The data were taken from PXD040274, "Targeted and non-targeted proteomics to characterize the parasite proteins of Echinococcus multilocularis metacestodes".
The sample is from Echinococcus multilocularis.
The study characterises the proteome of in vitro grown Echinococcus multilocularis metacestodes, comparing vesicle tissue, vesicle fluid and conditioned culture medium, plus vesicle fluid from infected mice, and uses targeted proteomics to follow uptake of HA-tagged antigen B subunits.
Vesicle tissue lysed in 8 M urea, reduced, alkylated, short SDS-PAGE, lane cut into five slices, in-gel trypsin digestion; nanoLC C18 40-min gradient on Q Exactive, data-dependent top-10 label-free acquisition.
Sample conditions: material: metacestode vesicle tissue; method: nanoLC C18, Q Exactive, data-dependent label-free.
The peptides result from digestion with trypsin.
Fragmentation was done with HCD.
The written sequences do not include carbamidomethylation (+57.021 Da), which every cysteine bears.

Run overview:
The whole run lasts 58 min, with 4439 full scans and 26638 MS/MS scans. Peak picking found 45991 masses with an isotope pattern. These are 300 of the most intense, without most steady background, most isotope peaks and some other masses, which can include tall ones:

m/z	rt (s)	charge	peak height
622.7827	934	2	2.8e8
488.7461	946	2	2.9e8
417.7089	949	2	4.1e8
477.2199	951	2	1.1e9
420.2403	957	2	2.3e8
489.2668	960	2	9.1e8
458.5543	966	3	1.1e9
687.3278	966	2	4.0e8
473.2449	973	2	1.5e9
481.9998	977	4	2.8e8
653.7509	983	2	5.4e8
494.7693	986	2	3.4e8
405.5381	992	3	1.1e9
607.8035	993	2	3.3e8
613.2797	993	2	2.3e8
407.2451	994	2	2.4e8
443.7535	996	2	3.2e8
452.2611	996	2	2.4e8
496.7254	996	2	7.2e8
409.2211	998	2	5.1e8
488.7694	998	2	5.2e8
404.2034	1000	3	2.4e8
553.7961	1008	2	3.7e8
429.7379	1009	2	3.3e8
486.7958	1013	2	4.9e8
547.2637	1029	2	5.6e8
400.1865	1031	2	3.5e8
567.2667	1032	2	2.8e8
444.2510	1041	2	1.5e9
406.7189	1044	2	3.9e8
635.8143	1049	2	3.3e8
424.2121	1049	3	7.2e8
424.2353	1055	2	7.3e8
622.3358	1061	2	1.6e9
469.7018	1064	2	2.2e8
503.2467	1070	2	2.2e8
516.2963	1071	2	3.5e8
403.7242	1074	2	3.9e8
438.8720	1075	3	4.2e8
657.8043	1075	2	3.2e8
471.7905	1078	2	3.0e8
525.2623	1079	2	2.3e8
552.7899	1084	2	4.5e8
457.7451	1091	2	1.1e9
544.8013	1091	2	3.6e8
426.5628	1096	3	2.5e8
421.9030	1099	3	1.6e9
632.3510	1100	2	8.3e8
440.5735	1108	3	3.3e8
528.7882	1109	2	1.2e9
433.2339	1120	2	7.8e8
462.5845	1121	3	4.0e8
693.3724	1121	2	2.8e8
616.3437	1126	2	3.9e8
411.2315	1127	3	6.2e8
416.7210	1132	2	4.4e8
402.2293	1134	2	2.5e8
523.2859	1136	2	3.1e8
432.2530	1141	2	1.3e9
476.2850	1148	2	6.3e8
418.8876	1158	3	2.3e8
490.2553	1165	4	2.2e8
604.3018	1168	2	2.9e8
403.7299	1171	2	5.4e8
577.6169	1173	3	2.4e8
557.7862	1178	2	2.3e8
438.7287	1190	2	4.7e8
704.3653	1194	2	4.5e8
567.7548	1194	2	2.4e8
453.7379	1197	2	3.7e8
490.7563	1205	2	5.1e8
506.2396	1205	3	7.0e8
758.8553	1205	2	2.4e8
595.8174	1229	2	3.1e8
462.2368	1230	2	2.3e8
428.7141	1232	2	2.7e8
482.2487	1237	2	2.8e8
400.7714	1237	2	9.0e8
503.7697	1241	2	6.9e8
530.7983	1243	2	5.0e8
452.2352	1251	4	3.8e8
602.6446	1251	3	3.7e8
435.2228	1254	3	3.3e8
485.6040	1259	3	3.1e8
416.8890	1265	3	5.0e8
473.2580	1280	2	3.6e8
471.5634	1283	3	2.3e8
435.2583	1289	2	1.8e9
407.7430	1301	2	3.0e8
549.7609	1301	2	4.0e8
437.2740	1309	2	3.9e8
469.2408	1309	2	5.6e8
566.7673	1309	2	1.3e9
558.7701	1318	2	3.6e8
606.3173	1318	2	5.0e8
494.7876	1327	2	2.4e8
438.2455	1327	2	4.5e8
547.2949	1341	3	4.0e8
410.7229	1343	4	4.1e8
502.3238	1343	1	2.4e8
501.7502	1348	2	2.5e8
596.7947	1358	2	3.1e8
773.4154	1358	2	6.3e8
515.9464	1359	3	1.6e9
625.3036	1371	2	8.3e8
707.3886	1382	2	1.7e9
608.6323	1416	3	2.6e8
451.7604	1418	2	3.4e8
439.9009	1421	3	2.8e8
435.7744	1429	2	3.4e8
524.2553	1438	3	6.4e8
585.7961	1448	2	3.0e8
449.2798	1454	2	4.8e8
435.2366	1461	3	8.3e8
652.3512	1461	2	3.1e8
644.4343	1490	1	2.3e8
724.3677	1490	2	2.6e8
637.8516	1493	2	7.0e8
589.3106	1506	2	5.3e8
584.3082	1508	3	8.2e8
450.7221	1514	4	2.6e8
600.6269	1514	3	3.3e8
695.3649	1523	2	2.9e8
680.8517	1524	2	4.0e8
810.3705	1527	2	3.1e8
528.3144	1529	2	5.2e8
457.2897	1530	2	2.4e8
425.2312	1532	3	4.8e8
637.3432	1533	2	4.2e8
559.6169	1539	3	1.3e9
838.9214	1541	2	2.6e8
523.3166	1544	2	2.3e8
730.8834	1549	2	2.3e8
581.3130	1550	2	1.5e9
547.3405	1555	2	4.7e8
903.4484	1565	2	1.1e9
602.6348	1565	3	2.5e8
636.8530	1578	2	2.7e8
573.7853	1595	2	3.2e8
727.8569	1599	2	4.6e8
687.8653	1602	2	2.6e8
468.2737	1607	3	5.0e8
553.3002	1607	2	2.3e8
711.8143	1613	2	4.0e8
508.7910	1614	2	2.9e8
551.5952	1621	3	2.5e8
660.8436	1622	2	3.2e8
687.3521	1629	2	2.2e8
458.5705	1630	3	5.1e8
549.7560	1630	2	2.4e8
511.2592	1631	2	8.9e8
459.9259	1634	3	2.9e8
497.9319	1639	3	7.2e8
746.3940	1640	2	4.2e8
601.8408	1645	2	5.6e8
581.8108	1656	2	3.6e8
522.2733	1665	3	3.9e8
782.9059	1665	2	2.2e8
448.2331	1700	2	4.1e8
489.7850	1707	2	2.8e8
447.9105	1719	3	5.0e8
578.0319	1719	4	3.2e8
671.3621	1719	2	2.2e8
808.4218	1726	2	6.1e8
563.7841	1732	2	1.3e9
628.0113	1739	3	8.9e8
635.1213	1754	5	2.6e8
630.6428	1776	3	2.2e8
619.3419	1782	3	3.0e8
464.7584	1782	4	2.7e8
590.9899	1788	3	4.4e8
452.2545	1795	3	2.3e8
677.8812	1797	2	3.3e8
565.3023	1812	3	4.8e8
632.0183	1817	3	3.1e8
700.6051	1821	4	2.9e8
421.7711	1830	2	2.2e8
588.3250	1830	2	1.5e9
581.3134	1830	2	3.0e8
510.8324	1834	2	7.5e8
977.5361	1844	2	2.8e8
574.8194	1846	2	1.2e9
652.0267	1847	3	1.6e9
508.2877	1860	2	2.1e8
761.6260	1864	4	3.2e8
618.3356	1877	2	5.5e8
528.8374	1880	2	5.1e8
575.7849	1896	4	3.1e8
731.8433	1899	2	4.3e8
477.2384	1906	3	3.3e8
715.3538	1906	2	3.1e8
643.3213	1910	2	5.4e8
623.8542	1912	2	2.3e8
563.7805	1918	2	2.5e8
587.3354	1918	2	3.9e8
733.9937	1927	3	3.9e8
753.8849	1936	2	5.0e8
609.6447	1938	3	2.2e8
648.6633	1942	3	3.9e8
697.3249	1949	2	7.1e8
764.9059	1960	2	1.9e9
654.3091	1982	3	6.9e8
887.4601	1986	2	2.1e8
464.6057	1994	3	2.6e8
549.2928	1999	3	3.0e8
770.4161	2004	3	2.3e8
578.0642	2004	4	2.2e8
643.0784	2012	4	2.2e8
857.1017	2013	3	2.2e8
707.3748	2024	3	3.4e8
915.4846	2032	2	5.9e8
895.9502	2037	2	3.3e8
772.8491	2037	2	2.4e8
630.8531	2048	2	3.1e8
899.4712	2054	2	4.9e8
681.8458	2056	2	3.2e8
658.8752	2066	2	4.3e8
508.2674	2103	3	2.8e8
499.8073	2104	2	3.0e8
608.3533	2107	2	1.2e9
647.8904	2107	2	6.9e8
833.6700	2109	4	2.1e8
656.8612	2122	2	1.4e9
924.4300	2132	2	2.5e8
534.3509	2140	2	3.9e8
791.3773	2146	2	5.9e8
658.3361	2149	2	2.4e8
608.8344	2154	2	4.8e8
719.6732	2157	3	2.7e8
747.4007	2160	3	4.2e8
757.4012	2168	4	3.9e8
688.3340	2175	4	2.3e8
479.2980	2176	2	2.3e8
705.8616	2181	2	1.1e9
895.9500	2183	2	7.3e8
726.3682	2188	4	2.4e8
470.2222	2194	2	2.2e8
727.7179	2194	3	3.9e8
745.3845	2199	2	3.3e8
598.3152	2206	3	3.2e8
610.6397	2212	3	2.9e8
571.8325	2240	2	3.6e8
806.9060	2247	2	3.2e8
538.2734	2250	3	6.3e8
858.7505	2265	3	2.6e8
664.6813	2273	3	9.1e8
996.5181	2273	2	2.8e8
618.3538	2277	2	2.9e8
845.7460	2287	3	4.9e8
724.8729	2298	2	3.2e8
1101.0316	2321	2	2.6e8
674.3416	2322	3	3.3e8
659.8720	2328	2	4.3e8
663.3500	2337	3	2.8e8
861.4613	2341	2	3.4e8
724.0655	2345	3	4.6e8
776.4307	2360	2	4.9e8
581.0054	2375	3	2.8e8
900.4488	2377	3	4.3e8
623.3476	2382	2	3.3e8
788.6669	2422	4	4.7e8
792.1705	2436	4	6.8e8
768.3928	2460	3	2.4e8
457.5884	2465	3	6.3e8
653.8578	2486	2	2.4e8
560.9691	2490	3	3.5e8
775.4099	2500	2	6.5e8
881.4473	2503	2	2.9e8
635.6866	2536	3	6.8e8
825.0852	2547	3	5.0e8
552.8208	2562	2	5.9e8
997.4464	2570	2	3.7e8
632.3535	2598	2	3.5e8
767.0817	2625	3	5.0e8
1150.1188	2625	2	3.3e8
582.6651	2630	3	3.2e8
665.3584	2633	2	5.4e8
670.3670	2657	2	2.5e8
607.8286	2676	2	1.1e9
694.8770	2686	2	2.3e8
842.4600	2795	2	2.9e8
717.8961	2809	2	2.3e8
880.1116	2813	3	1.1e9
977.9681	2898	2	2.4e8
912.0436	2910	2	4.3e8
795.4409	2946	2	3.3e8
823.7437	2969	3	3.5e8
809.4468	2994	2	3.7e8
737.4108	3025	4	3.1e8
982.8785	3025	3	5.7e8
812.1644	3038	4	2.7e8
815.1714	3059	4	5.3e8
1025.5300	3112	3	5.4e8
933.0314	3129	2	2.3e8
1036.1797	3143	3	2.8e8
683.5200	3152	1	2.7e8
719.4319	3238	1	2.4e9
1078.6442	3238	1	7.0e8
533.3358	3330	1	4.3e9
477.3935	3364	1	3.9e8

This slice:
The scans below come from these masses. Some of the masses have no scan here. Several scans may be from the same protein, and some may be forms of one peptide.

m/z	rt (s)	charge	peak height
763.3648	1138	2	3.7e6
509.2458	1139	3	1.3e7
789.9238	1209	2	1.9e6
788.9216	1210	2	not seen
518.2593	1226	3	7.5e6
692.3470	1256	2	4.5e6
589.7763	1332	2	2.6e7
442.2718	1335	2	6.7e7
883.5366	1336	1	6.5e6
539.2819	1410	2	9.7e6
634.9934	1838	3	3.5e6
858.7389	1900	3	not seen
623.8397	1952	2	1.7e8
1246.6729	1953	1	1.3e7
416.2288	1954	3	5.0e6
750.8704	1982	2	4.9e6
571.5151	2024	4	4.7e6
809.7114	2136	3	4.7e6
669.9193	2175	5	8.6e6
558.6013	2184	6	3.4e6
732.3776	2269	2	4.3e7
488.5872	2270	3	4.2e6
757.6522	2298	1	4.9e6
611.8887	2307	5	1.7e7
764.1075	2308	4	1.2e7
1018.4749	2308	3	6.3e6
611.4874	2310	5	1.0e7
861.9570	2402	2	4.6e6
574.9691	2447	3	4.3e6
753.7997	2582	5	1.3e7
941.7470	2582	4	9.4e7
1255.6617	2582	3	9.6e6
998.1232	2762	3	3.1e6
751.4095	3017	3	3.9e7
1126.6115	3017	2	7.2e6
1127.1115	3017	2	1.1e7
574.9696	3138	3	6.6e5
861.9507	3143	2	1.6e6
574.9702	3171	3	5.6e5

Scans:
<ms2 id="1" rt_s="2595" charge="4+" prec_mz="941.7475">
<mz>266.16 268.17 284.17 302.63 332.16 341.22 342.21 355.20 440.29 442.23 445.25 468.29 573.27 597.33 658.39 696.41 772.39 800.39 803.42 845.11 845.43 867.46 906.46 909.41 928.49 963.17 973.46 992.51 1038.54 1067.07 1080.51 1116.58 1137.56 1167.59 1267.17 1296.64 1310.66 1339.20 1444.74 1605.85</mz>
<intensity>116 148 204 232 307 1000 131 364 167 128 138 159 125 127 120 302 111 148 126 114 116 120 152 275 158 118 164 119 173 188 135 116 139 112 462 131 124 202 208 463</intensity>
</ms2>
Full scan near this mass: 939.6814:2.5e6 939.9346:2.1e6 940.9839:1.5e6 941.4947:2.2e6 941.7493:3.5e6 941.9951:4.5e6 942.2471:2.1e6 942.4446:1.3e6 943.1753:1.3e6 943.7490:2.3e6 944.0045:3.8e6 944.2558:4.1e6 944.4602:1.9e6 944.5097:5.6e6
Fragment assignments: 266.16 [y2-H2O], 268.17 [int. PLG], 284.17 [y2], 341.22 [b3], 355.20 [y3], 440.29 [b4], 442.23 [int. ENVV], 468.29 [y4], 573.27 [int. PGFVGD], 597.33 [y5], 696.41 [y6], 772.39 [b7-NH3], 803.42 [y14++], 845.11 [y23+++], 867.46 [y15++], 963.17 [y27+++], 1038.54 [y9], 1067.07 [y19++], 1116.58 [y20++], 1167.59 [y10], 1267.17 [y23++], 1296.64 [y11], 1310.66 [y24++], 1339.20 [y25++], 1605.85 [y14]
Sequence: NILVEGYSPLGSPGFVGDQVKPVLEEENVVEIAHK as its M+1 isotope (near certain)

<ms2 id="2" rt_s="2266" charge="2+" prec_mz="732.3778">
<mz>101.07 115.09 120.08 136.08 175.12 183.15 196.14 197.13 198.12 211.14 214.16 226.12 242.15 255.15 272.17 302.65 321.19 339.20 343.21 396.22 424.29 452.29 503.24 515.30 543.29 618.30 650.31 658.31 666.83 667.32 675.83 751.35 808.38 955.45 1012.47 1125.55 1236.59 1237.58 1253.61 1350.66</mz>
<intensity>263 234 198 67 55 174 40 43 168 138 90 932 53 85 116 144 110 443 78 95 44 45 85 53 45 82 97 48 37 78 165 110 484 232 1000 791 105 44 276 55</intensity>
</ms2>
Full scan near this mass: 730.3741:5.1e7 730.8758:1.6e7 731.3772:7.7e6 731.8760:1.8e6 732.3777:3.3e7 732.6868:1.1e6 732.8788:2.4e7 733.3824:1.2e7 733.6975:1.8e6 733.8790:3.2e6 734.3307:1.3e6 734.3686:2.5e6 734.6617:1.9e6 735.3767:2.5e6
Fragment assignments: 101.07 [immonium Q], 120.08 [immonium F], 175.12 [y1], 183.15 [a2], 198.12 [int. PQ-CO], 211.14 [b2], 214.16 [int. QL-CO], 226.12 [int. PQ], 242.15 [int. QL], 255.15 [y2-NH3], 272.17 [y2], 321.19 [b3-H2O], 339.20 [b3], 343.21 [y3], 396.22 [int. PQLG], 424.29 [a4], 452.29 [b4], 503.24 [y4], 543.29 [int. PQLGF], 618.30 [y11-H2O++], 650.31 [y5], 666.83 [y12-H2O++], 667.32 [y12-NH3++], 675.83 [y12++], 751.35 [y6], 808.38 [y7], 955.45 [y8], 1012.47 [y9], 1125.55 [y10], 1236.59 [y11-NH3], 1253.61 [y11], 1350.66 [y12]
Sequence: IPQLGFGTFCAPR (near certain)

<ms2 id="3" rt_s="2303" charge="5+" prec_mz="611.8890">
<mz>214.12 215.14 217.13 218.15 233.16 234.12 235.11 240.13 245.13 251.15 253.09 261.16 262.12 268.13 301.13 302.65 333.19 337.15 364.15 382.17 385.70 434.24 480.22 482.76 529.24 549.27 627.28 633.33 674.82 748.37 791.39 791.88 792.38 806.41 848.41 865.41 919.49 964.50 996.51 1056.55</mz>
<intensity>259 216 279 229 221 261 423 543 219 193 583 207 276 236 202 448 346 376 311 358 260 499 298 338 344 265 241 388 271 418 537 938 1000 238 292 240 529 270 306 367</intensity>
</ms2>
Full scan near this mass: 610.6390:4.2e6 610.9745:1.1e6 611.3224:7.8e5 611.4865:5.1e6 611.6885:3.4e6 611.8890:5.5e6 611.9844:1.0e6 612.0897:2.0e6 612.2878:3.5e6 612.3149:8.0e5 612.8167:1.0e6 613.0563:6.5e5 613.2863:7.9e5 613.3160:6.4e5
Fragment assignments: 268.13 [b3-H2O], 333.19 [y2], 364.15 [int. SFE], 382.17 [b4-H2O], 434.24 [y3], 529.24 [b5-H2O], 549.27 [y4], 674.82 [y10++], 748.37 [y11++], 791.39 [y6], 791.88 [y12++], 792.38 [y12++ isotope], 865.41 [y13++], 919.49 [y7], 1056.55 [y8]
Sequence: EGVNFNIHDPNSFSFEYHKIEDTWK as its M+2 isotope (very likely)

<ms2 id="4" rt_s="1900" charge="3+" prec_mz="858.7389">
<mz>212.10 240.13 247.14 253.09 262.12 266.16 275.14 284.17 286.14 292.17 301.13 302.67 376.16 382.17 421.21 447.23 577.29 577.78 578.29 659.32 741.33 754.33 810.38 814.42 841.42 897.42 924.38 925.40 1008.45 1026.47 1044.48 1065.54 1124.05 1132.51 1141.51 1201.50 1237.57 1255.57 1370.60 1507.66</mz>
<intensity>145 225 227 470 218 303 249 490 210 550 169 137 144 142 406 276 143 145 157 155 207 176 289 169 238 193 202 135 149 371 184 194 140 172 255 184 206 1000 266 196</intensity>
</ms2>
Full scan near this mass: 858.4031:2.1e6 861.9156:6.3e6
Fragment assignments: 212.10 [int. PN], 253.09 [int. HD], 262.12 [int. NF], 266.16 [y2-H2O], 275.14 [b2-NH3], 284.17 [y2], 286.14 [int. EGV], 292.17 [b2], 301.13 [int. YH], 376.16 [int. NFN], 382.17 [int. FSF], 421.21 [b3], 447.23 [y3], 577.29 [b5], 659.32 [b11++], 754.33 [y12++], 810.38 [y6], 1026.47 [y8-H2O], 1044.48 [y8], 1065.54 [b9], 1132.51 [y19-NH3++], 1237.57 [y10-H2O], 1255.57 [y10], 1370.60 [y11], 1507.66 [y12]
Sequence: YKEGVNFNIHDPNSFSFEYHK as its M+2 isotope (near certain)

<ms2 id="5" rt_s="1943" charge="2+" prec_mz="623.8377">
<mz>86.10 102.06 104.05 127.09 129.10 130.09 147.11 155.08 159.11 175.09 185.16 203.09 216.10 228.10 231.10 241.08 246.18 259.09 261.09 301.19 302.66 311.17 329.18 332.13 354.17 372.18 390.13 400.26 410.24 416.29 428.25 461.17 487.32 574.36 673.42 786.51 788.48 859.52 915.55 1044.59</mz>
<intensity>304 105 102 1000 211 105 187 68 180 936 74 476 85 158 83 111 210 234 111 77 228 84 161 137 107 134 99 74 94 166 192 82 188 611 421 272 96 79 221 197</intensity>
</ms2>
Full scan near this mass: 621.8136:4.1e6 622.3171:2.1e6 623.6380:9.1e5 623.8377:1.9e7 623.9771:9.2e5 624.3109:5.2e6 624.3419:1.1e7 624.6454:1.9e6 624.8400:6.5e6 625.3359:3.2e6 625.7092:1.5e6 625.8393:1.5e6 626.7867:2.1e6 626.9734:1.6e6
Fragment assignments: 86.10 [immonium L/I], 102.06 [immonium E], 104.05 [immonium M], 129.10 [y1-H2O], 130.09 [y1-NH3], 147.11 [y1], 175.09 [a2], 203.09 [b2], 216.10 [int. SAG], 231.10 [int. EE-CO], 241.08 [int. EE-H2O], 246.18 [y2], 259.09 [int. EE], 261.09 [int. ME], 329.18 [int. SAGL], 332.13 [b3], 354.17 [int. EEL-H2O], 372.18 [int. EEL], 390.13 [int. MEE], 416.29 [y4], 461.17 [b4], 487.32 [y5], 574.36 [y6], 673.42 [y7], 786.51 [y8], 915.55 [y9], 1044.59 [y10]
Sequence: AMEELVSAGLVK (near certain)

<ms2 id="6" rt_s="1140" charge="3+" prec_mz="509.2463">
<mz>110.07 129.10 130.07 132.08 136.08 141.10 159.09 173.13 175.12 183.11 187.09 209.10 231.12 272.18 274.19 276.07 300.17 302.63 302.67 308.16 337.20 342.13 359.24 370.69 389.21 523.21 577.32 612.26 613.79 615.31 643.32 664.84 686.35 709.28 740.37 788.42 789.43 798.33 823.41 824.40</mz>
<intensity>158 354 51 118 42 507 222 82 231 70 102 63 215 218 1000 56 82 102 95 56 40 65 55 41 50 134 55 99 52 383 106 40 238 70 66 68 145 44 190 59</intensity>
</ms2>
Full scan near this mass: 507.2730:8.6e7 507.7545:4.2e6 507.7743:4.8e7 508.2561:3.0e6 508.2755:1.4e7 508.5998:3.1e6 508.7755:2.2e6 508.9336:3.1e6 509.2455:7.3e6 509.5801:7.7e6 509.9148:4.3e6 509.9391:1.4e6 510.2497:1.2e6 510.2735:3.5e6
Fragment assignments: 110.07 [immonium H], 159.09 [immonium W], 175.12 [y1], 209.10 [int. HA], 272.18 [a2], 274.19 [y2], 276.07 [int. CD], 300.17 [b2], 308.16 [y5++], 337.20 [int. KHA], 342.13 [int. PED], 389.21 [y3], 613.79 [y10++], 615.31 [y5], 686.35 [y6], 823.41 [y7]
Sequence: LWCDKHAPEDVR (near certain)

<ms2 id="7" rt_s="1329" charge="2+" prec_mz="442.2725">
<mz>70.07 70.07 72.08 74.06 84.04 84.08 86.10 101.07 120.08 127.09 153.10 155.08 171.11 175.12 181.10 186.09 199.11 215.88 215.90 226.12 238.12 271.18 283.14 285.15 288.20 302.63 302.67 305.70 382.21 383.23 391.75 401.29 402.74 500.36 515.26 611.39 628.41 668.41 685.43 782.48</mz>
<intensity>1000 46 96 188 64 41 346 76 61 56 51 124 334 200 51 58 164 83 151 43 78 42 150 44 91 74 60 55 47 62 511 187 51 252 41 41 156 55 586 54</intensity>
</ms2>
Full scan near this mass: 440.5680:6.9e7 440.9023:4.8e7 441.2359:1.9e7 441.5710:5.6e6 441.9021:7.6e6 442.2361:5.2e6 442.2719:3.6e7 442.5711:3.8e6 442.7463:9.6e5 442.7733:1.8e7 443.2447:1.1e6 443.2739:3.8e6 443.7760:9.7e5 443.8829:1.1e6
Fragment assignments: 70.07 [immonium P], 72.08 [immonium V], 74.06 [a1], 84.04 [immonium Q-NH3], 86.10 [immonium L/I], 101.07 [immonium Q], 127.09 [int. PG-CO], 155.08 [int. PG], 171.11 [a2], 175.12 [y1], 181.10 [b2-H2O], 186.09 [int. GQ], 199.11 [b2], 238.12 [b3-H2O], 271.18 [y2-NH3], 283.14 [int. PGQ], 285.15 [int. GQV], 288.20 [y2], 382.21 [int. PGQV], 383.23 [y7-NH3++], 391.75 [y7++], 401.29 [y3], 500.36 [y4], 611.39 [y5-NH3], 628.41 [y5], 668.41 [y6-NH3], 685.43 [y6], 782.48 [y7]
Sequence: TPGQVLLR (near certain)

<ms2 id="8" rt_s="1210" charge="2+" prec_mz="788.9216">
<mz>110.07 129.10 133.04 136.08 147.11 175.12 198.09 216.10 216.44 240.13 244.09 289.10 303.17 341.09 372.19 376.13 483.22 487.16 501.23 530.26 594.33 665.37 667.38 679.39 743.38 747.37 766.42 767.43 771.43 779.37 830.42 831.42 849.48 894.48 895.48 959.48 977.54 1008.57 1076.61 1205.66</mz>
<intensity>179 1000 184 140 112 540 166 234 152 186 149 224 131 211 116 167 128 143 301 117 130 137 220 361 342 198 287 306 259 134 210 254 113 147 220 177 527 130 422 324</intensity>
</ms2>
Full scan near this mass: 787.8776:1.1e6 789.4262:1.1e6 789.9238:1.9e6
Fragment assignments: 129.10 [y1-H2O], 147.11 [y1], 216.10 [a2], 244.09 [b2], 372.19 [b3], 483.22 [b4-H2O], 501.23 [b4], 594.33 [y5], 665.37 [y6], 667.38 [y13++], 849.48 [y8], 894.48 [b9-H2O], 977.54 [y10], 1076.61 [y11], 1205.66 [y12]
Sequence: NEKEVGAAIATSMKK (near certain)

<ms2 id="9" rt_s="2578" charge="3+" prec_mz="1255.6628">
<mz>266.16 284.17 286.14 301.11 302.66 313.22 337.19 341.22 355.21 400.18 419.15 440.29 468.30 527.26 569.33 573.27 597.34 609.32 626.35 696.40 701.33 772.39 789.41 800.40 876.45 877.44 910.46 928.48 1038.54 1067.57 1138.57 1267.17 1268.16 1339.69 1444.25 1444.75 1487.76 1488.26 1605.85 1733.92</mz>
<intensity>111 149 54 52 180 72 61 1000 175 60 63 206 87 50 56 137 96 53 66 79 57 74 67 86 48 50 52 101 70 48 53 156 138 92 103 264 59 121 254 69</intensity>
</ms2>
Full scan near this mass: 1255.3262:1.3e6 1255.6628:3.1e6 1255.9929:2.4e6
Fragment assignments: 266.16 [y2-H2O], 284.17 [y2], 286.14 [int. VEG], 301.11 [int. GDQ], 313.22 [a3], 341.22 [b3], 355.21 [y3], 400.18 [int. VGDQ], 440.29 [b4], 569.33 [b5], 573.27 [int. PGFVGD], 597.34 [y5], 609.32 [b6-NH3], 626.35 [b6], 696.40 [y6], 772.39 [b7-NH3], 789.41 [b7], 876.45 [b8], 1038.54 [y9], 1267.17 [y23++], 1444.25 [y27++], 1444.75 [y27++ isotope], 1487.76 [y28++], 1488.26 [y28++ isotope], 1605.85 [y14], 1733.92 [y15]
Sequence: NILVEGYSPLGSPGFVGDQVKPVLEEENVVEIAHK as its M+2 isotope (likely); or NILVEGYSPLGSPGFVGDQ(deam)VKPVLEEENVVEIAHK as its M+1 isotope (long shot)
A deamidated peptide is hard to tell from a heavier isotope of the unmodified one.

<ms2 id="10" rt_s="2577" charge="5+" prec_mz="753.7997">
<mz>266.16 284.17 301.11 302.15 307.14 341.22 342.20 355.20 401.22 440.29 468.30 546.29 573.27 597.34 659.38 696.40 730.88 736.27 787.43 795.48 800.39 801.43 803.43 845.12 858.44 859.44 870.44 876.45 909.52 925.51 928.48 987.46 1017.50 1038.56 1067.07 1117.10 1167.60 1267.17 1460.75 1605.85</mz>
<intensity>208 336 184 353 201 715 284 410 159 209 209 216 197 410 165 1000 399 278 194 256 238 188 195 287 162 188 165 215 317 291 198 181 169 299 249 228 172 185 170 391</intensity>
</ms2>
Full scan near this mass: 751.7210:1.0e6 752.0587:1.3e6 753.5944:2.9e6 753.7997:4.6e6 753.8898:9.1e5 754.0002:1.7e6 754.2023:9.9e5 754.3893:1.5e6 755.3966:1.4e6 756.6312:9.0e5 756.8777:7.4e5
Fragment assignments: 266.16 [y2-H2O], 284.17 [y2], 301.11 [int. GDQ], 302.15 [int. PGF], 341.22 [b3], 342.20 [int. LVE], 440.29 [b4], 468.30 [y4], 573.27 [int. PGFVGD], 597.34 [y5], 696.40 [y6], 795.48 [y7], 803.43 [y14++], 845.12 [y23+++], 858.44 [b8-H2O], 859.44 [b8-H2O isotope], 876.45 [b8], 909.52 [y8], 1038.56 [y9], 1067.07 [y19++], 1167.60 [y10], 1267.17 [y23++], 1605.85 [y14]
Sequence: NILVEGYSPLGSPGFVGDQVKPVLEEENVVEIAHK as its M+2 isotope (very likely)

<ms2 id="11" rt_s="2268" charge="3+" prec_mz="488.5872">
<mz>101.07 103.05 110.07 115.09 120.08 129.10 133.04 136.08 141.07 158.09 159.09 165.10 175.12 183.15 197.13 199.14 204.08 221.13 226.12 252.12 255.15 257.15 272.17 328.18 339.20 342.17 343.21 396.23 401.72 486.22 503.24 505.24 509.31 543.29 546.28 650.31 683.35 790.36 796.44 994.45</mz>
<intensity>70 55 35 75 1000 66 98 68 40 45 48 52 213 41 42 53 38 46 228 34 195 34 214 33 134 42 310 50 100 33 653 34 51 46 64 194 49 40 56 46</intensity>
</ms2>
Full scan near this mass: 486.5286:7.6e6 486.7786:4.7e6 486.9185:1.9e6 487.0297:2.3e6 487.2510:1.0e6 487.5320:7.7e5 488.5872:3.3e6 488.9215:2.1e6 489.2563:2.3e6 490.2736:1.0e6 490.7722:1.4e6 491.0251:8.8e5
Same neutral mass as scan 2, in a different charge state and at about the same time. Shared peaks include that scan's b3, y1, y2, y3, y4 and y5.
Fragment assignments: 101.07 [immonium Q], 120.08 [immonium F], 133.04 [immonium C(cam)], 158.09 [y1-NH3], 175.12 [y1], 183.15 [a2], 226.12 [int. PQ], 252.12 [y4++], 255.15 [y2-NH3], 272.17 [y2], 339.20 [b3], 343.21 [y3], 396.23 [int. PQLG], 486.22 [y4-NH3], 503.24 [y4], 509.31 [b5], 543.29 [int. PQLGF], 650.31 [y5], 790.36 [y7-H2O], 796.44 [b8-H2O], 994.45 [y9-H2O]
Sequence: IPQLGFGTFCAPR (near certain)

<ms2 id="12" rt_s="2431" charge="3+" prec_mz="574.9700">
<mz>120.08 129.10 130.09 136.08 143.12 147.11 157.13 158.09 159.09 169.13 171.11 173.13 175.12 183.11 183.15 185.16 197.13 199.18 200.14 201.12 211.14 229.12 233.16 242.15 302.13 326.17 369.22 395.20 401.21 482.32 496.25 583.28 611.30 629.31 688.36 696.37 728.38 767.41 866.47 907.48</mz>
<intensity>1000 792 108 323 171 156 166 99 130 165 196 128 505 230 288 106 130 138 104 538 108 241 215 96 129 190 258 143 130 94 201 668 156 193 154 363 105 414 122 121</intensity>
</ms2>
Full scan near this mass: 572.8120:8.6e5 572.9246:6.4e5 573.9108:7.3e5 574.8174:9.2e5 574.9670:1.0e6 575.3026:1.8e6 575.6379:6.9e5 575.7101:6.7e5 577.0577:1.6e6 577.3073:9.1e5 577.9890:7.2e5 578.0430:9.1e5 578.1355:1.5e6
Fragment assignments: 136.08 [immonium Y], 143.12 [int. AV-CO], 158.09 [y1-NH3], 171.11 [int. AV], 175.12 [y1], 201.12 [a2], 229.12 [b2], 302.13 [int. TEA], 395.20 [y3], 496.25 [y4], 583.28 [y5], 629.31 [b6], 696.37 [y6], 728.38 [b7], 767.41 [y7], 866.47 [y8]
Sequence: EVVTEAVEVAISTGYR (near certain)

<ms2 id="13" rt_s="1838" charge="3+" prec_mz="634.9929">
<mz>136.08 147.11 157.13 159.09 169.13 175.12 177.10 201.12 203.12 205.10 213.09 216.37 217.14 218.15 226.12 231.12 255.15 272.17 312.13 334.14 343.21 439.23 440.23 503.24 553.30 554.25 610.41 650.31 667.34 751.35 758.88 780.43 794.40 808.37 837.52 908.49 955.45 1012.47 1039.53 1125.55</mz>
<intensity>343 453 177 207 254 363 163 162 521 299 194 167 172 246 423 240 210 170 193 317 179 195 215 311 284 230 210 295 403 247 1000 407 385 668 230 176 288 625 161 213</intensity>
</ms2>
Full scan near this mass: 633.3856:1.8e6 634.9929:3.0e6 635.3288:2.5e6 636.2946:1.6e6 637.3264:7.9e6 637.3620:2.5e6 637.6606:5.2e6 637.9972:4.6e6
Compared with scan 2, this peptide measures about 439.22 Da heavier. Recurring here: that scan's y3, y4, y5, y6, y7, y8, y9 and y10.
Fragment assignments: 175.12 [y1], 255.15 [y2-NH3], 272.17 [y2], 312.13 [b3], 343.21 [y3], 440.23 [b4], 503.24 [y4], 650.31 [y5], 751.35 [y6], 808.37 [y7], 955.45 [y8], 1012.47 [y9], 1125.55 [y10]
Sequence: SSHKIPQLGFGTFCAPR (near certain)

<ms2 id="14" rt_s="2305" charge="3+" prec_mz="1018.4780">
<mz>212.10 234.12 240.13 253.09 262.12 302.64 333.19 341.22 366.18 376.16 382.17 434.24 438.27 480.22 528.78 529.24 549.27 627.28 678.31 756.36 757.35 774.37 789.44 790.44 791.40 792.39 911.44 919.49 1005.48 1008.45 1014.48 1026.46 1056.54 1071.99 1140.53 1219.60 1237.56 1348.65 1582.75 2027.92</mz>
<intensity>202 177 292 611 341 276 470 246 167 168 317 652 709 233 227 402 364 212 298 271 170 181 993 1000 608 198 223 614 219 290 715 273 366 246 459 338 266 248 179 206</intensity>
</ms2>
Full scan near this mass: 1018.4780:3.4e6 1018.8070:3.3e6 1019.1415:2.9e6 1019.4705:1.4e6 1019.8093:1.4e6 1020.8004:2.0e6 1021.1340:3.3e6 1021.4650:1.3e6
Fragment assignments: 212.10 [int. PN], 234.12 [int. NF-CO], 253.09 [int. HD], 262.12 [int. NF], 333.19 [y2], 366.18 [int. IHD], 376.16 [int. NFN], 382.17 [b4-H2O], 434.24 [y3], 480.22 [int. NIHD], 528.78 [y8++], 529.24 [b5-H2O], 549.27 [y4], 678.31 [y5], 756.36 [b7-H2O], 757.35 [b7-NH3], 774.37 [b7], 791.40 [y6], 911.44 [b8], 919.49 [y7], 1005.48 [y16-H2O++], 1008.45 [b9-H2O], 1014.48 [y16++], 1026.46 [b9], 1056.54 [y8], 1071.99 [y17++], 1140.53 [y18++], 1219.60 [y9], 1237.56 [b11], 1348.65 [y10], 1582.75 [y12], 2027.92 [y16]
Sequence: EGVNFNIHDPNSFSFEYHKIEDTWK (near certain)

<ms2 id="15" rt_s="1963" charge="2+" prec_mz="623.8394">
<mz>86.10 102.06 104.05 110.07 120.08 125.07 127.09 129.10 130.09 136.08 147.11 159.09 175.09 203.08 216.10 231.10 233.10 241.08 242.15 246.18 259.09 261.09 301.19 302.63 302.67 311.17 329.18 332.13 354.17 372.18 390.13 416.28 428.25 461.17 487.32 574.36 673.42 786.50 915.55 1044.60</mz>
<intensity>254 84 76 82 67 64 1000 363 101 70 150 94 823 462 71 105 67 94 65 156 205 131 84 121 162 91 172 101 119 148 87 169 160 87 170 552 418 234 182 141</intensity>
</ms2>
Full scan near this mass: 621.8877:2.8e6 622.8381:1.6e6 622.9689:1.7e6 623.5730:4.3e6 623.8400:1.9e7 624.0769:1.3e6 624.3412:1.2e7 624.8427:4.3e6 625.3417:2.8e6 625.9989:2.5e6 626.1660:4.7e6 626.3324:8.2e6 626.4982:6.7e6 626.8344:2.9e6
The same precursor as scan 5 and at about the same time. Shared peaks include scan 5's y2, y4, y5, y6, y7, y8, y9 and y10.
Fragment assignments: 86.10 [immonium L/I], 102.06 [immonium E], 104.05 [immonium M], 129.10 [y1-H2O], 130.09 [y1-NH3], 147.11 [y1], 175.09 [a2], 203.08 [b2], 216.10 [int. SAG], 231.10 [int. EE-CO], 233.10 [int. ME-CO], 241.08 [int. EE-H2O], 242.15 [int. AGL], 246.18 [y2], 259.09 [int. EE], 261.09 [int. ME], 329.18 [int. SAGL], 332.13 [b3], 354.17 [int. EEL-H2O], 372.18 [int. EEL], 390.13 [int. MEE], 416.28 [y4], 461.17 [b4], 487.32 [y5], 574.36 [y6], 673.42 [y7], 786.50 [y8], 915.55 [y9], 1044.60 [y10]
Sequence: AMEELVSAGLVK (near certain)

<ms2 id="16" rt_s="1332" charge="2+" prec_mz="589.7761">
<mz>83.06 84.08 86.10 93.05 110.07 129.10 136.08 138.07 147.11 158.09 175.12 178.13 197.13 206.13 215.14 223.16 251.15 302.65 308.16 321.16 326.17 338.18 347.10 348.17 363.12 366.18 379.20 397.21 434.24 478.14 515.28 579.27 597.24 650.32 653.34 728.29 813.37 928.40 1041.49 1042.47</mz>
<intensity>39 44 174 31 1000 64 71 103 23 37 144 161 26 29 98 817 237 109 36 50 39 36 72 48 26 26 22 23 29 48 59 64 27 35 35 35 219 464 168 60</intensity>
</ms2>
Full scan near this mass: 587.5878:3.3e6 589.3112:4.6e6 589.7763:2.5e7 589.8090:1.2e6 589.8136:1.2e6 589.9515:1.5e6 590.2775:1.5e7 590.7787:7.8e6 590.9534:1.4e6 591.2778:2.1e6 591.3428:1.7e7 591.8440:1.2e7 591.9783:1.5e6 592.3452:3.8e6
Fragment assignments: 86.10 [immonium L/I], 110.07 [immonium H], 136.08 [immonium Y], 158.09 [y1-NH3], 175.12 [y1], 223.16 [a2], 251.15 [b2], 321.16 [y2-NH3], 338.18 [y2], 347.10 [int. DCA], 348.17 [b3-H2O], 363.12 [int. CAM], 366.18 [b3], 434.24 [y3-NH3], 478.14 [int. DCAM], 597.24 [b5], 653.34 [y5], 728.29 [b6], 813.37 [y6], 928.40 [y7], 1041.49 [y8]
Sequence: HIDCAMIYR (near certain)

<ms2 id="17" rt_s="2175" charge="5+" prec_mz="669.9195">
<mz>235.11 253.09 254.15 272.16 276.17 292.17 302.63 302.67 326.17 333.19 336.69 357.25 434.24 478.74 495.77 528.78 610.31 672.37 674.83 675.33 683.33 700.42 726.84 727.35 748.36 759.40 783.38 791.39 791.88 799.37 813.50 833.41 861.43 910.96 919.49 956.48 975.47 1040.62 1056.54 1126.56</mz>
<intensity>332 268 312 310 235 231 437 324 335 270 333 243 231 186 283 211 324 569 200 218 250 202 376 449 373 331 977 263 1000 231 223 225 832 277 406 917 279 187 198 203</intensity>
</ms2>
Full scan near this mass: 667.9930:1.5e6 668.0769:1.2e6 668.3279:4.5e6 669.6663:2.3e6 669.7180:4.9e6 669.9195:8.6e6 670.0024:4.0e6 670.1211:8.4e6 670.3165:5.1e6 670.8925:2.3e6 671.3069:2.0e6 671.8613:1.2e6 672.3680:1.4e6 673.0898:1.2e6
Fragment assignments: 292.17 [b2], 333.19 [y2], 434.24 [y3], 528.78 [y8++], 610.31 [y9++], 674.83 [y10++], 675.33 [y10++ isotope], 748.36 [y11++], 783.38 [y12-NH3++], 791.39 [y6], 791.88 [y12++], 799.37 [b14-H2O++], 919.49 [y7], 975.47 [y24+++], 1056.54 [y8]
Sequence: YKEGVNFNIHDPNSFSFEYHKIEDTWK as its M+1 isotope (very likely)

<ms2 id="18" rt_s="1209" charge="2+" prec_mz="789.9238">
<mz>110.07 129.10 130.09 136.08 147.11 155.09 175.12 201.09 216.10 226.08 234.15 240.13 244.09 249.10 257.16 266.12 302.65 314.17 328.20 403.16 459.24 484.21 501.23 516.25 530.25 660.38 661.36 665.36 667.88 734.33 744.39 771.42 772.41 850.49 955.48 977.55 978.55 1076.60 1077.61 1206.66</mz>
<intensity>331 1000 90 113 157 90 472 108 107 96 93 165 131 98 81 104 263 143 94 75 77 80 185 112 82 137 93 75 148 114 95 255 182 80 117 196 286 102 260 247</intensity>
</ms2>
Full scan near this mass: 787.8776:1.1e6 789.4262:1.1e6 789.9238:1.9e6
Fragment assignments: 129.10 [y1-H2O], 130.09 [y1-NH3], 147.11 [y1], 216.10 [a2], 226.08 [b2-H2O], 244.09 [b2], 484.21 [b4-NH3], 501.23 [b4], 665.36 [y6], 977.55 [y10], 978.55 [y10 isotope], 1076.60 [y11], 1077.61 [y11 isotope]
Sequence: NEKEVGAAIATSMKK as its M+2 isotope (very likely)

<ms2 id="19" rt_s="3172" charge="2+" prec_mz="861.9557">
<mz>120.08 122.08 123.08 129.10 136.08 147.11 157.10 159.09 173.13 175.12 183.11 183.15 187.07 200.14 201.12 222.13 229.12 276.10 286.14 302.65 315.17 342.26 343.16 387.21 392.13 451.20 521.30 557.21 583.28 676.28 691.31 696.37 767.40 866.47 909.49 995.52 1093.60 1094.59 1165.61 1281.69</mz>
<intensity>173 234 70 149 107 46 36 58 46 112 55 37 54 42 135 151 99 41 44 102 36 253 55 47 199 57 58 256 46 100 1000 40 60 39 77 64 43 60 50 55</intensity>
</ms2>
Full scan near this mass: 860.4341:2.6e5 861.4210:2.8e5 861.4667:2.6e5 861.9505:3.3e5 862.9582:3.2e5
Same neutral mass as scan 12, at another charge, but 12 min later. Shared peaks include scan 12's b2, y1, y5, y6, y7 and y8.
Fragment assignments: 136.08 [immonium Y], 175.12 [y1], 201.12 [a2], 229.12 [b2], 583.28 [y5], 696.37 [y6], 767.40 [y7], 866.47 [y8], 995.52 [y9], 1094.59 [y10], 1165.61 [y11]
Sequence: EVVTEAVEVAISTGYR (very likely)

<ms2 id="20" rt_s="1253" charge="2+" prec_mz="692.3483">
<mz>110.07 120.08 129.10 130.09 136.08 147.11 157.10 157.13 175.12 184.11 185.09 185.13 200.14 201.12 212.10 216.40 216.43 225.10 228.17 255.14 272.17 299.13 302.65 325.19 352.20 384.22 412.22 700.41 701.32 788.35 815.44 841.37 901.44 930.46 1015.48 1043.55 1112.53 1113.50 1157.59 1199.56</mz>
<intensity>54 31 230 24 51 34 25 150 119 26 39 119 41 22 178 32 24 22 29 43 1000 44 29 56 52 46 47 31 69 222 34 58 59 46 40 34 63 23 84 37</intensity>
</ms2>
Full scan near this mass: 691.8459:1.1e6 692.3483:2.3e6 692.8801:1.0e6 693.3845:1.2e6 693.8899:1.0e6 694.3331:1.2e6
Fragment assignments: 157.10 [int. SP-CO], 157.13 [a2], 175.12 [y1], 184.11 [int. PN-CO], 185.09 [int. SP], 185.13 [b2], 201.12 [int. IS], 212.10 [int. PN], 255.14 [y2-NH3], 272.17 [y2], 299.13 [int. SPN], 325.19 [int. PNI], 412.22 [int. ISPN], 701.32 [y6], 788.35 [y7], 901.44 [y8], 1015.48 [y9], 1112.53 [b11], 1199.56 [y11]
Sequence: AISPNISGEQDPR (near certain)
Further peaks fit a co-eluting peptide: VKNLDDINAVQR, charge 2, m/z 692.88; its peaks: 228.17 [b2], 700.41 [y6], 815.44 [y7], 930.46 [y8], 1043.55 [y9], 1157.59 [y10]

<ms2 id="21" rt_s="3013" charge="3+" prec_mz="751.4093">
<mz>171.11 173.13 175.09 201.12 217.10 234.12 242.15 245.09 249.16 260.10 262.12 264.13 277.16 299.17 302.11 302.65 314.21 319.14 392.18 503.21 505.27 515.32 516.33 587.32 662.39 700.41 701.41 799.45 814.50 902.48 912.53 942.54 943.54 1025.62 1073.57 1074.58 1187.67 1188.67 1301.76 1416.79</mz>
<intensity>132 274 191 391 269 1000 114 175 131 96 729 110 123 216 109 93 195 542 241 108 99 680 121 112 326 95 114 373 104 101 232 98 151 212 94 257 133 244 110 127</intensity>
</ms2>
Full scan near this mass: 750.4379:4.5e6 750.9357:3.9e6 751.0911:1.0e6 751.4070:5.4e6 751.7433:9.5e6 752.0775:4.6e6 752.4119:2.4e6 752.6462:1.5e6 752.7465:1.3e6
Fragment assignments: 171.11 [int. GL], 201.12 [y4-NH3++], 234.12 [a2], 242.15 [int. LQ], 245.09 [b2-NH3], 249.16 [y5-H2O++], 262.12 [b2], 277.16 [int. YL], 299.17 [int. GLQ], 302.11 [b3-NH3], 319.14 [b3], 392.18 [int. YLD], 505.27 [int. YLDL], 515.32 [y5], 662.39 [y6], 799.45 [y7], 912.53 [y8], 1025.62 [y9], 1188.67 [y10], 1301.76 [y11], 1416.79 [y12]
Sequence: NFGLQYLDLYLIHFPASLK (near certain)
Further peaks fit a co-eluting peptide: TVIIMELINNIAR, charge 2, m/z 750.44; its peaks: 314.21 [b3], 587.32 [y5], 700.41 [y6], 942.54 [y8], 1073.57 [y9]

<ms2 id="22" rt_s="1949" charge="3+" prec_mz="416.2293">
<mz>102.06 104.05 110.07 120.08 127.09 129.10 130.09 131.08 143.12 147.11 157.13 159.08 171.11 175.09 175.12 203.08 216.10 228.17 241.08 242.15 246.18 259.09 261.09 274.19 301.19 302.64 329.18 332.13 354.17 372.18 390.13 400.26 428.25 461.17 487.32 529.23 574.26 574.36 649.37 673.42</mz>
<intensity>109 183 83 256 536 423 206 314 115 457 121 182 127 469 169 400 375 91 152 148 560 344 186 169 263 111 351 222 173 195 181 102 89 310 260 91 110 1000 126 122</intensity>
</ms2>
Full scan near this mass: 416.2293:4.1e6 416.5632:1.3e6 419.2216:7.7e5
Same neutral mass as scan 15, in a different charge state and at about the same time. Recurring here: that scan's b2, b3, b4, y1, y2, y5, y6 and y7.
Fragment assignments: 102.06 [immonium E], 104.05 [immonium M], 129.10 [y1-H2O], 130.09 [y1-NH3], 131.08 [int. SA-CO], 143.12 [int. GL-CO], 147.11 [y1], 159.08 [int. SA], 171.11 [int. GL], 175.09 [a2], 203.08 [b2], 216.10 [int. SAG], 228.17 [y2-H2O], 241.08 [int. EE-H2O], 242.15 [int. AGL], 246.18 [y2], 259.09 [int. EE], 261.09 [int. ME], 329.18 [int. SAGL], 332.13 [b3], 354.17 [int. EEL-H2O], 372.18 [int. EEL], 390.13 [int. MEE], 461.17 [b4], 487.32 [y5], 574.26 [b5], 574.36 [y6], 673.42 [y7]
Sequence: AMEELVSAGLVK (near certain)

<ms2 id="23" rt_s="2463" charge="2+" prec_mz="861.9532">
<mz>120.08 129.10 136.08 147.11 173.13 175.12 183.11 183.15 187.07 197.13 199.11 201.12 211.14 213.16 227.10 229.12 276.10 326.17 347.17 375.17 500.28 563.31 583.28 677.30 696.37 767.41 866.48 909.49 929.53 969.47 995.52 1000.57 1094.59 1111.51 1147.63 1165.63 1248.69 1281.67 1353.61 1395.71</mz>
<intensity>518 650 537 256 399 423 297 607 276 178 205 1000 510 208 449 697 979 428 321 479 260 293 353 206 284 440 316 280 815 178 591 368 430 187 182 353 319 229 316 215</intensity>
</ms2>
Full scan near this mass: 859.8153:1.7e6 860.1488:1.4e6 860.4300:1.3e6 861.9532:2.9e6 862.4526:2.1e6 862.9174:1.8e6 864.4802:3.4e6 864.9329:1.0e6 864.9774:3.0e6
The same neutral mass as scan 12, at another charge. The peaks in common include scan 12's b2, y1, y5, y6, y7 and y8.
Fragment assignments: 136.08 [immonium Y], 175.12 [y1], 201.12 [a2], 229.12 [b2], 583.28 [y5], 696.37 [y6], 767.41 [y7], 866.48 [y8], 995.52 [y9], 1094.59 [y10], 1147.63 [y11-H2O], 1165.63 [y11], 1395.71 [y13]
Sequence: EVVTEAVEVAISTGYR (near certain)

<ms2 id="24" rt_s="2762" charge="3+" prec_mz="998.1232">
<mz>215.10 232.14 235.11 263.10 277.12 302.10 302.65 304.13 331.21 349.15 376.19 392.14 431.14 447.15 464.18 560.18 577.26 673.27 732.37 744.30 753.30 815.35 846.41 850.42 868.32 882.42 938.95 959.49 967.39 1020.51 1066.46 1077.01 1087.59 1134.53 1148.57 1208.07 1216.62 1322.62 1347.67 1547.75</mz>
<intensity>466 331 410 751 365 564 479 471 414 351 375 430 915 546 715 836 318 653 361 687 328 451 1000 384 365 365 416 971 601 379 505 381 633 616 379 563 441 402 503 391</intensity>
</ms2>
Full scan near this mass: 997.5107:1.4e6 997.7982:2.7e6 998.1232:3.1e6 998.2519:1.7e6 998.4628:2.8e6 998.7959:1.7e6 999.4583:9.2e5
Fragment assignments: 232.14 [y2], 235.11 [int. FD-CO], 263.10 [int. FD], 277.12 [int. FE], 331.21 [y3], 349.15 [b3], 376.19 [int. FDL], 392.14 [int. DFE], 447.15 [b4-NH3], 464.18 [b4], 577.26 [b5], 732.37 [y7], 846.41 [y8], 882.42 [y16++], 938.95 [y17++], 959.49 [y9], 1077.01 [y19++], 1087.59 [y10], 1134.53 [y20++], 1208.07 [y21++], 1216.62 [y11], 1347.67 [y12], 1547.75 [y14]
Sequence: SNFDLFDFELTDAEMEKLNNTGEVGR as its M+1 isotope (very likely)

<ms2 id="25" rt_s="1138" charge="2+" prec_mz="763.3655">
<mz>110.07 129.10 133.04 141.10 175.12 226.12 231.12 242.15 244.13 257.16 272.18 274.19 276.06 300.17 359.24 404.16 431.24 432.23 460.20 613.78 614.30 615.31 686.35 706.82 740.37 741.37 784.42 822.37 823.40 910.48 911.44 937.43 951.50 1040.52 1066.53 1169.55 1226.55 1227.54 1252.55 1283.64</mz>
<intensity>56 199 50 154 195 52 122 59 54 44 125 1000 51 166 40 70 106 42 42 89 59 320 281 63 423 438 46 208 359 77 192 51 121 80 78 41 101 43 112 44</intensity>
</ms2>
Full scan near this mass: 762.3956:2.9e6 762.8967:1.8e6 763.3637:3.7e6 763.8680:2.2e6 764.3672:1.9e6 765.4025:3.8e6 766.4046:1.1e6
The same neutral mass as scan 6, at another charge and at about the same time. Recurring here: scan 6's b2, y1, y2, y5, y6, y7 and y10++.
Fragment assignments: 110.07 [immonium H], 133.04 [immonium C(cam)], 175.12 [y1], 244.13 [int. DK], 257.16 [y2-NH3], 272.18 [a2], 274.19 [y2], 276.06 [int. CD], 300.17 [b2], 404.16 [int. CDK], 460.20 [b3], 613.78 [y10++], 615.31 [y5], 686.35 [y6], 706.82 [y11++], 822.37 [b6-H2O], 823.40 [y7], 951.50 [y8], 1066.53 [y9], 1226.55 [y10], 1252.55 [b10]
Sequence: LWCDKHAPEDVR (near certain)

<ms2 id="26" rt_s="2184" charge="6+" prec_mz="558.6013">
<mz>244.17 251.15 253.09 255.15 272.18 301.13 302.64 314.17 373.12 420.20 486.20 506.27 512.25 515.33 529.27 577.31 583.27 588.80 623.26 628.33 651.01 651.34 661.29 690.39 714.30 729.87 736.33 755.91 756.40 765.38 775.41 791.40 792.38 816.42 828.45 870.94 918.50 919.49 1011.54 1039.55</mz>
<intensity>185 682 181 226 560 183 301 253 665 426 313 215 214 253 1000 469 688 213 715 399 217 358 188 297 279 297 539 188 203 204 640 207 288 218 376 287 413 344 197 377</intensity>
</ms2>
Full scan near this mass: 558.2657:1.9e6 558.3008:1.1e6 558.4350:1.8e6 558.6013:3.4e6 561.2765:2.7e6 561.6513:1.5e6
Fragment assignments: 577.31 [b5], 661.29 [y5-NH3], 791.40 [y6], 919.49 [y7]
Sequence: YKEGVNFNIHDPNSFSFEYHKIEDTWK as its M+2 isotope (toss-up)

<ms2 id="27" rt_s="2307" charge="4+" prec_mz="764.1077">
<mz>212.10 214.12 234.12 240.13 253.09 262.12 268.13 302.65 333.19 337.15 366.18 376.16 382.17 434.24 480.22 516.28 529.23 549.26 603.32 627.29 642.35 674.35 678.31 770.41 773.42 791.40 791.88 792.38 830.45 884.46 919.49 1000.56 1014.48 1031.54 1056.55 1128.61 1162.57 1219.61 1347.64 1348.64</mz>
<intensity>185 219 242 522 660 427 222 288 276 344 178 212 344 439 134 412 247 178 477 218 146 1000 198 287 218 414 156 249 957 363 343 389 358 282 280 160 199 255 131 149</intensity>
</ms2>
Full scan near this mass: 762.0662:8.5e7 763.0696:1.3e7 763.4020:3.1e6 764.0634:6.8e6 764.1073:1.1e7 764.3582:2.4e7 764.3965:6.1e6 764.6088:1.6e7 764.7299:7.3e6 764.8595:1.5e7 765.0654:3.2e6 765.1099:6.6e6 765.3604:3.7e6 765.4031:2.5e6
The same neutral mass as scan 14, in a different charge state and at about the same time. Recurring here: that scan's y4, y5, y6, y7, y8, y9, y10 and y16++.
Fragment assignments: 268.13 [b3-H2O], 333.19 [y2], 366.18 [int. IHD], 376.16 [int. NFN], 382.17 [b4-H2O], 434.24 [y3], 480.22 [int. NIHD], 549.26 [y4], 678.31 [y5], 791.40 [y6], 791.88 [y12++], 792.38 [y12++ isotope], 919.49 [y7], 1014.48 [y16++], 1056.55 [y8], 1219.61 [y9], 1348.64 [y10]
Sequence: EGVNFNIHDPNSFSFEYHKIEDTWK (very likely)

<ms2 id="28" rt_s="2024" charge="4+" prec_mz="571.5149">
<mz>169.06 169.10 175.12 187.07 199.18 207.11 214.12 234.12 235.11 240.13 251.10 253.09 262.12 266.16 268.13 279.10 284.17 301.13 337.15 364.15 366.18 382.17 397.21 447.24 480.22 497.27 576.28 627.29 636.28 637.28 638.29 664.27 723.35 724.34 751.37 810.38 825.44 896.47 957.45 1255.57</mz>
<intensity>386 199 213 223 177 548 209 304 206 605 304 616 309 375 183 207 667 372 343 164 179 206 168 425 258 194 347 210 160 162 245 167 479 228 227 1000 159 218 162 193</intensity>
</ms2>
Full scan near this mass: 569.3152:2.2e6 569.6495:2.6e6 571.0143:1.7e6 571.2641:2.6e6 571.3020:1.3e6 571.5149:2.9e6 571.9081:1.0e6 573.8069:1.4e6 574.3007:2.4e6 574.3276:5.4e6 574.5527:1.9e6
Fragment assignments: 169.06 [b2-H2O], 187.07 [b2], 266.16 [y2-H2O], 268.13 [b3-H2O], 284.17 [y2], 364.15 [int. SFE], 366.18 [int. IHD], 382.17 [b4-H2O], 447.24 [y3], 480.22 [int. NIHD], 576.28 [y4], 723.35 [y5], 810.38 [y6], 957.45 [y7], 1255.57 [y10]
Sequence: EGVNFNIHDPNSFSFEYHK as its M+2 isotope (very likely)

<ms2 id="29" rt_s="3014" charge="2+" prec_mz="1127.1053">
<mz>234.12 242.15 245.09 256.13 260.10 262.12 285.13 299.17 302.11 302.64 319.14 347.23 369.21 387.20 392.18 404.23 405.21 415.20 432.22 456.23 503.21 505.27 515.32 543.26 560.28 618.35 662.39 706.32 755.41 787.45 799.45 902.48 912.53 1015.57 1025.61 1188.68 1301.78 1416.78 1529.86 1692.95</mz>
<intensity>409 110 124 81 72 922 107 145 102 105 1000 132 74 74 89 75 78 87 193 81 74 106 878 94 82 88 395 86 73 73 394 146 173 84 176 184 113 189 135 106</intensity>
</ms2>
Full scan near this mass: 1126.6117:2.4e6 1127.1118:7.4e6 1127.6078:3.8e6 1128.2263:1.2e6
Fragment assignments: 234.12 [a2], 242.15 [int. LQ], 245.09 [b2-NH3], 256.13 [int. PAS], 262.12 [b2], 285.13 [int. HF], 299.17 [int. GLQ], 302.11 [b3-NH3], 319.14 [b3], 347.23 [y3], 369.21 [int. PASL], 392.18 [int. YLD], 404.23 [a4], 405.21 [int. LQY], 415.20 [b4-NH3], 432.22 [b4], 505.27 [int. YLDL], 515.32 [y5], 543.26 [b5-NH3], 560.28 [b5], 662.39 [y6], 706.32 [b6-NH3], 799.45 [y7], 912.53 [y8], 1025.61 [y9], 1188.68 [y10], 1301.78 [y11], 1416.78 [y12], 1529.86 [y13], 1692.95 [y14]
Sequence: NFGLQYLDLYLIHFPASLK as its M+1 isotope (near certain)

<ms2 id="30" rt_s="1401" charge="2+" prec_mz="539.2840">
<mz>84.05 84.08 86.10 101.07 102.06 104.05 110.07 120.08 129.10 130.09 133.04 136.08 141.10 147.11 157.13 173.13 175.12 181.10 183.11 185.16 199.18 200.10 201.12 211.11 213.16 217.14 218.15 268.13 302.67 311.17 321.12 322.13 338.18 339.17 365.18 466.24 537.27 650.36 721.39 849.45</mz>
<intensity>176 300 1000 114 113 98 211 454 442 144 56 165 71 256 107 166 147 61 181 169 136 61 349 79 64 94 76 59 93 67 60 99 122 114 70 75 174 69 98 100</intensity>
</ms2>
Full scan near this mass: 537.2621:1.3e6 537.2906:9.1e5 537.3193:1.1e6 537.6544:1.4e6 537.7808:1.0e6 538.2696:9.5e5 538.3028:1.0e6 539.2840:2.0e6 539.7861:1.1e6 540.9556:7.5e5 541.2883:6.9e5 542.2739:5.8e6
Fragment assignments: 84.05 [immonium E-H2O], 84.08 [immonium K-NH3], 86.10 [immonium L/I], 102.06 [a1], 104.05 [immonium M], 129.10 [y1-H2O], 130.09 [y1-NH3], 147.11 [y1], 200.10 [int. GAA], 201.12 [a2], 211.11 [b2-H2O], 268.13 [b3-H2O], 339.17 [b4-H2O], 365.18 [y3], 466.24 [y4], 537.27 [y5], 650.36 [y6], 721.39 [y7], 849.45 [y9]
Sequence: EVGAAIATSMK (near certain)

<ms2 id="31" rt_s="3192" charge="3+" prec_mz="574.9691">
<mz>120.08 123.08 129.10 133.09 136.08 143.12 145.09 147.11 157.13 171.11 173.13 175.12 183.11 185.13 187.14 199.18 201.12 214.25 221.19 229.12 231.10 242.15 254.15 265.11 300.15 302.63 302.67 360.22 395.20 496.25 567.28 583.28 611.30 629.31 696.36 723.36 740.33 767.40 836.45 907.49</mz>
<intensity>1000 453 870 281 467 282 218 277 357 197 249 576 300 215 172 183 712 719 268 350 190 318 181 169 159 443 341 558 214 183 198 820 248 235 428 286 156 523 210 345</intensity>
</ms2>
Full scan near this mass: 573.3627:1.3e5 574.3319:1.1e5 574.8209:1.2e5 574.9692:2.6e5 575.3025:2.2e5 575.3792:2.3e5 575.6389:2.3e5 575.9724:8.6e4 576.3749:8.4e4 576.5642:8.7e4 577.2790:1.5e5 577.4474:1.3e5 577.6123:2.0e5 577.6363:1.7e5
The same precursor as scan 12, but 13 min later. Shared peaks include scan 12's b2, b6, y1, y3, y4, y5, y6 and y7.
Fragment assignments: 136.08 [immonium Y], 175.12 [y1], 201.12 [a2], 229.12 [b2], 300.15 [int. EAV], 395.20 [y3], 496.25 [y4], 583.28 [y5], 611.30 [b6-H2O], 629.31 [b6], 696.36 [y6], 767.40 [y7]
Sequence: EVVTEAVEVAISTGYR (near certain)

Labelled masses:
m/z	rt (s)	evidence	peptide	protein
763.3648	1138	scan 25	LWCDKHAPEDVR	Aldo keto reductase family 1 member B4 (A0A087W014)
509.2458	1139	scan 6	LWCDKHAPEDVR	Aldo keto reductase family 1 member B4 (A0A087W014)
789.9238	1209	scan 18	NEKEVGAAIATSMKK as its M+2 isotope	Aldo keto reductase family 1 member B4 (A0A087W014)
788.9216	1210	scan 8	NEKEVGAAIATSMKK	Aldo keto reductase family 1 member B4 (A0A087W014)
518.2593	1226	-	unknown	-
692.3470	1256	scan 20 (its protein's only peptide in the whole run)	AISPNISGEQDPR	Protein KTI12 homolog (A0A068YKK5) (rests on one peptide)
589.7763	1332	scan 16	HIDCAMIYR	Aldo keto reductase family 1 member B4 (A0A087W014)
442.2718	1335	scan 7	TPGQVLLR	Aldo keto reductase family 1 member B4 (A0A087W014)
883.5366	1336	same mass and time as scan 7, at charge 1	TPGQVLLR	Aldo keto reductase family 1 member B4 (A0A087W014)
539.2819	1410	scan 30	EVGAAIATSMK	Aldo keto reductase family 1 member B4 (A0A087W014)
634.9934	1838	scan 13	SSHKIPQLGFGTFCAPR	Aldo keto reductase family 1 member B4 (A0A087W014)
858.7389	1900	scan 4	YKEGVNFNIHDPNSFSFEYHK as its M+2 isotope	Aldo keto reductase family 1 member B4 (A0A087W014)
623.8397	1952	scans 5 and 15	AMEELVSAGLVK	Aldo keto reductase family 1 member B4 (A0A087W014)
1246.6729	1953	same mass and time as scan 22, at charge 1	AMEELVSAGLVK	Aldo keto reductase family 1 member B4 (A0A087W014)
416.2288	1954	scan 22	AMEELVSAGLVK	Aldo keto reductase family 1 member B4 (A0A087W014)
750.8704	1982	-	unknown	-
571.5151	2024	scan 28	EGVNFNIHDPNSFSFEYHK as its M+2 isotope	Aldo keto reductase family 1 member B4 (A0A087W014)
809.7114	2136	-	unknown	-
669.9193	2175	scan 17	YKEGVNFNIHDPNSFSFEYHKIEDTWK as its M+1 isotope	Aldo keto reductase family 1 member B4 (A0A087W014)
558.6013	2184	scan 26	YKEGVNFNIHDPNSFSFEYHKIEDTWK as its M+2 isotope (uncertain)	Aldo keto reductase family 1 member B4 (A0A087W014), if the peptide is right
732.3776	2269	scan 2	IPQLGFGTFCAPR	Aldo keto reductase family 1 member B4 (A0A087W014)
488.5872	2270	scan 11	IPQLGFGTFCAPR	Aldo keto reductase family 1 member B4 (A0A087W014)
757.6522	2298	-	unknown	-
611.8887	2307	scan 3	EGVNFNIHDPNSFSFEYHKIEDTWK as its M+2 isotope	Aldo keto reductase family 1 member B4 (A0A087W014)
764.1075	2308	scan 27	EGVNFNIHDPNSFSFEYHKIEDTWK	Aldo keto reductase family 1 member B4 (A0A087W014)
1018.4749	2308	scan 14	EGVNFNIHDPNSFSFEYHKIEDTWK	Aldo keto reductase family 1 member B4 (A0A087W014)
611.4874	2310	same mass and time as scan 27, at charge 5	EGVNFNIHDPNSFSFEYHKIEDTWK	Aldo keto reductase family 1 member B4 (A0A087W014)
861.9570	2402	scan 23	EVVTEAVEVAISTGYR	Aldo keto reductase family 1 member B4 (A0A087W014)
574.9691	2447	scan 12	EVVTEAVEVAISTGYR	Aldo keto reductase family 1 member B4 (A0A087W014)
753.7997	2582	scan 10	NILVEGYSPLGSPGFVGDQVKPVLEEENVVEIAHK as its M+2 isotope	Aldo keto reductase family 1 member B4 (A0A087W014)
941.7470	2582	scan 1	NILVEGYSPLGSPGFVGDQVKPVLEEENVVEIAHK as its M+1 isotope	Aldo keto reductase family 1 member B4 (A0A087W014)
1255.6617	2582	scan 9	NILVEGYSPLGSPGFVGDQVKPVLEEENVVEIAHK as its M+2 isotope (uncertain)	Aldo keto reductase family 1 member B4 (A0A087W014)
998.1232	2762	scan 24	SNFDLFDFELTDAEMEKLNNTGEVGR as its M+1 isotope	Aldo keto reductase family 1 member B4 (A0A087W014)
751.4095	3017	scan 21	NFGLQYLDLYLIHFPASLK	Aldo keto reductase family 1 member B4 (A0A087W014)
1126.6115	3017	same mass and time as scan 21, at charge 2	NFGLQYLDLYLIHFPASLK	Aldo keto reductase family 1 member B4 (A0A087W014)
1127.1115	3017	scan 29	NFGLQYLDLYLIHFPASLK as its M+1 isotope	Aldo keto reductase family 1 member B4 (A0A087W014)
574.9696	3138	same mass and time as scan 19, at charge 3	EVVTEAVEVAISTGYR	Aldo keto reductase family 1 member B4 (A0A087W014)
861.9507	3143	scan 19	EVVTEAVEVAISTGYR	Aldo keto reductase family 1 member B4 (A0A087W014)
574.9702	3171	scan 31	EVVTEAVEVAISTGYR	Aldo keto reductase family 1 member B4 (A0A087W014)

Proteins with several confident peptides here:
- Scans 1, 2, 3, 4, 5, 6, 7, 8, 9, 10, 11, 12, 13, 14, 15, 16, 17, 18, 19, 21, 22, 23, 24, 25, 27, 28, 29, 30 and 31: 16 peptides of Aldo keto reductase family 1 member B4 (EmuJ_000155600, A0A087W014). These scans cover residues 11-67, 81-92, 101-158, 205-239, 243-250 and 271-296 of its 302 residues. Scan 26 may belong here too.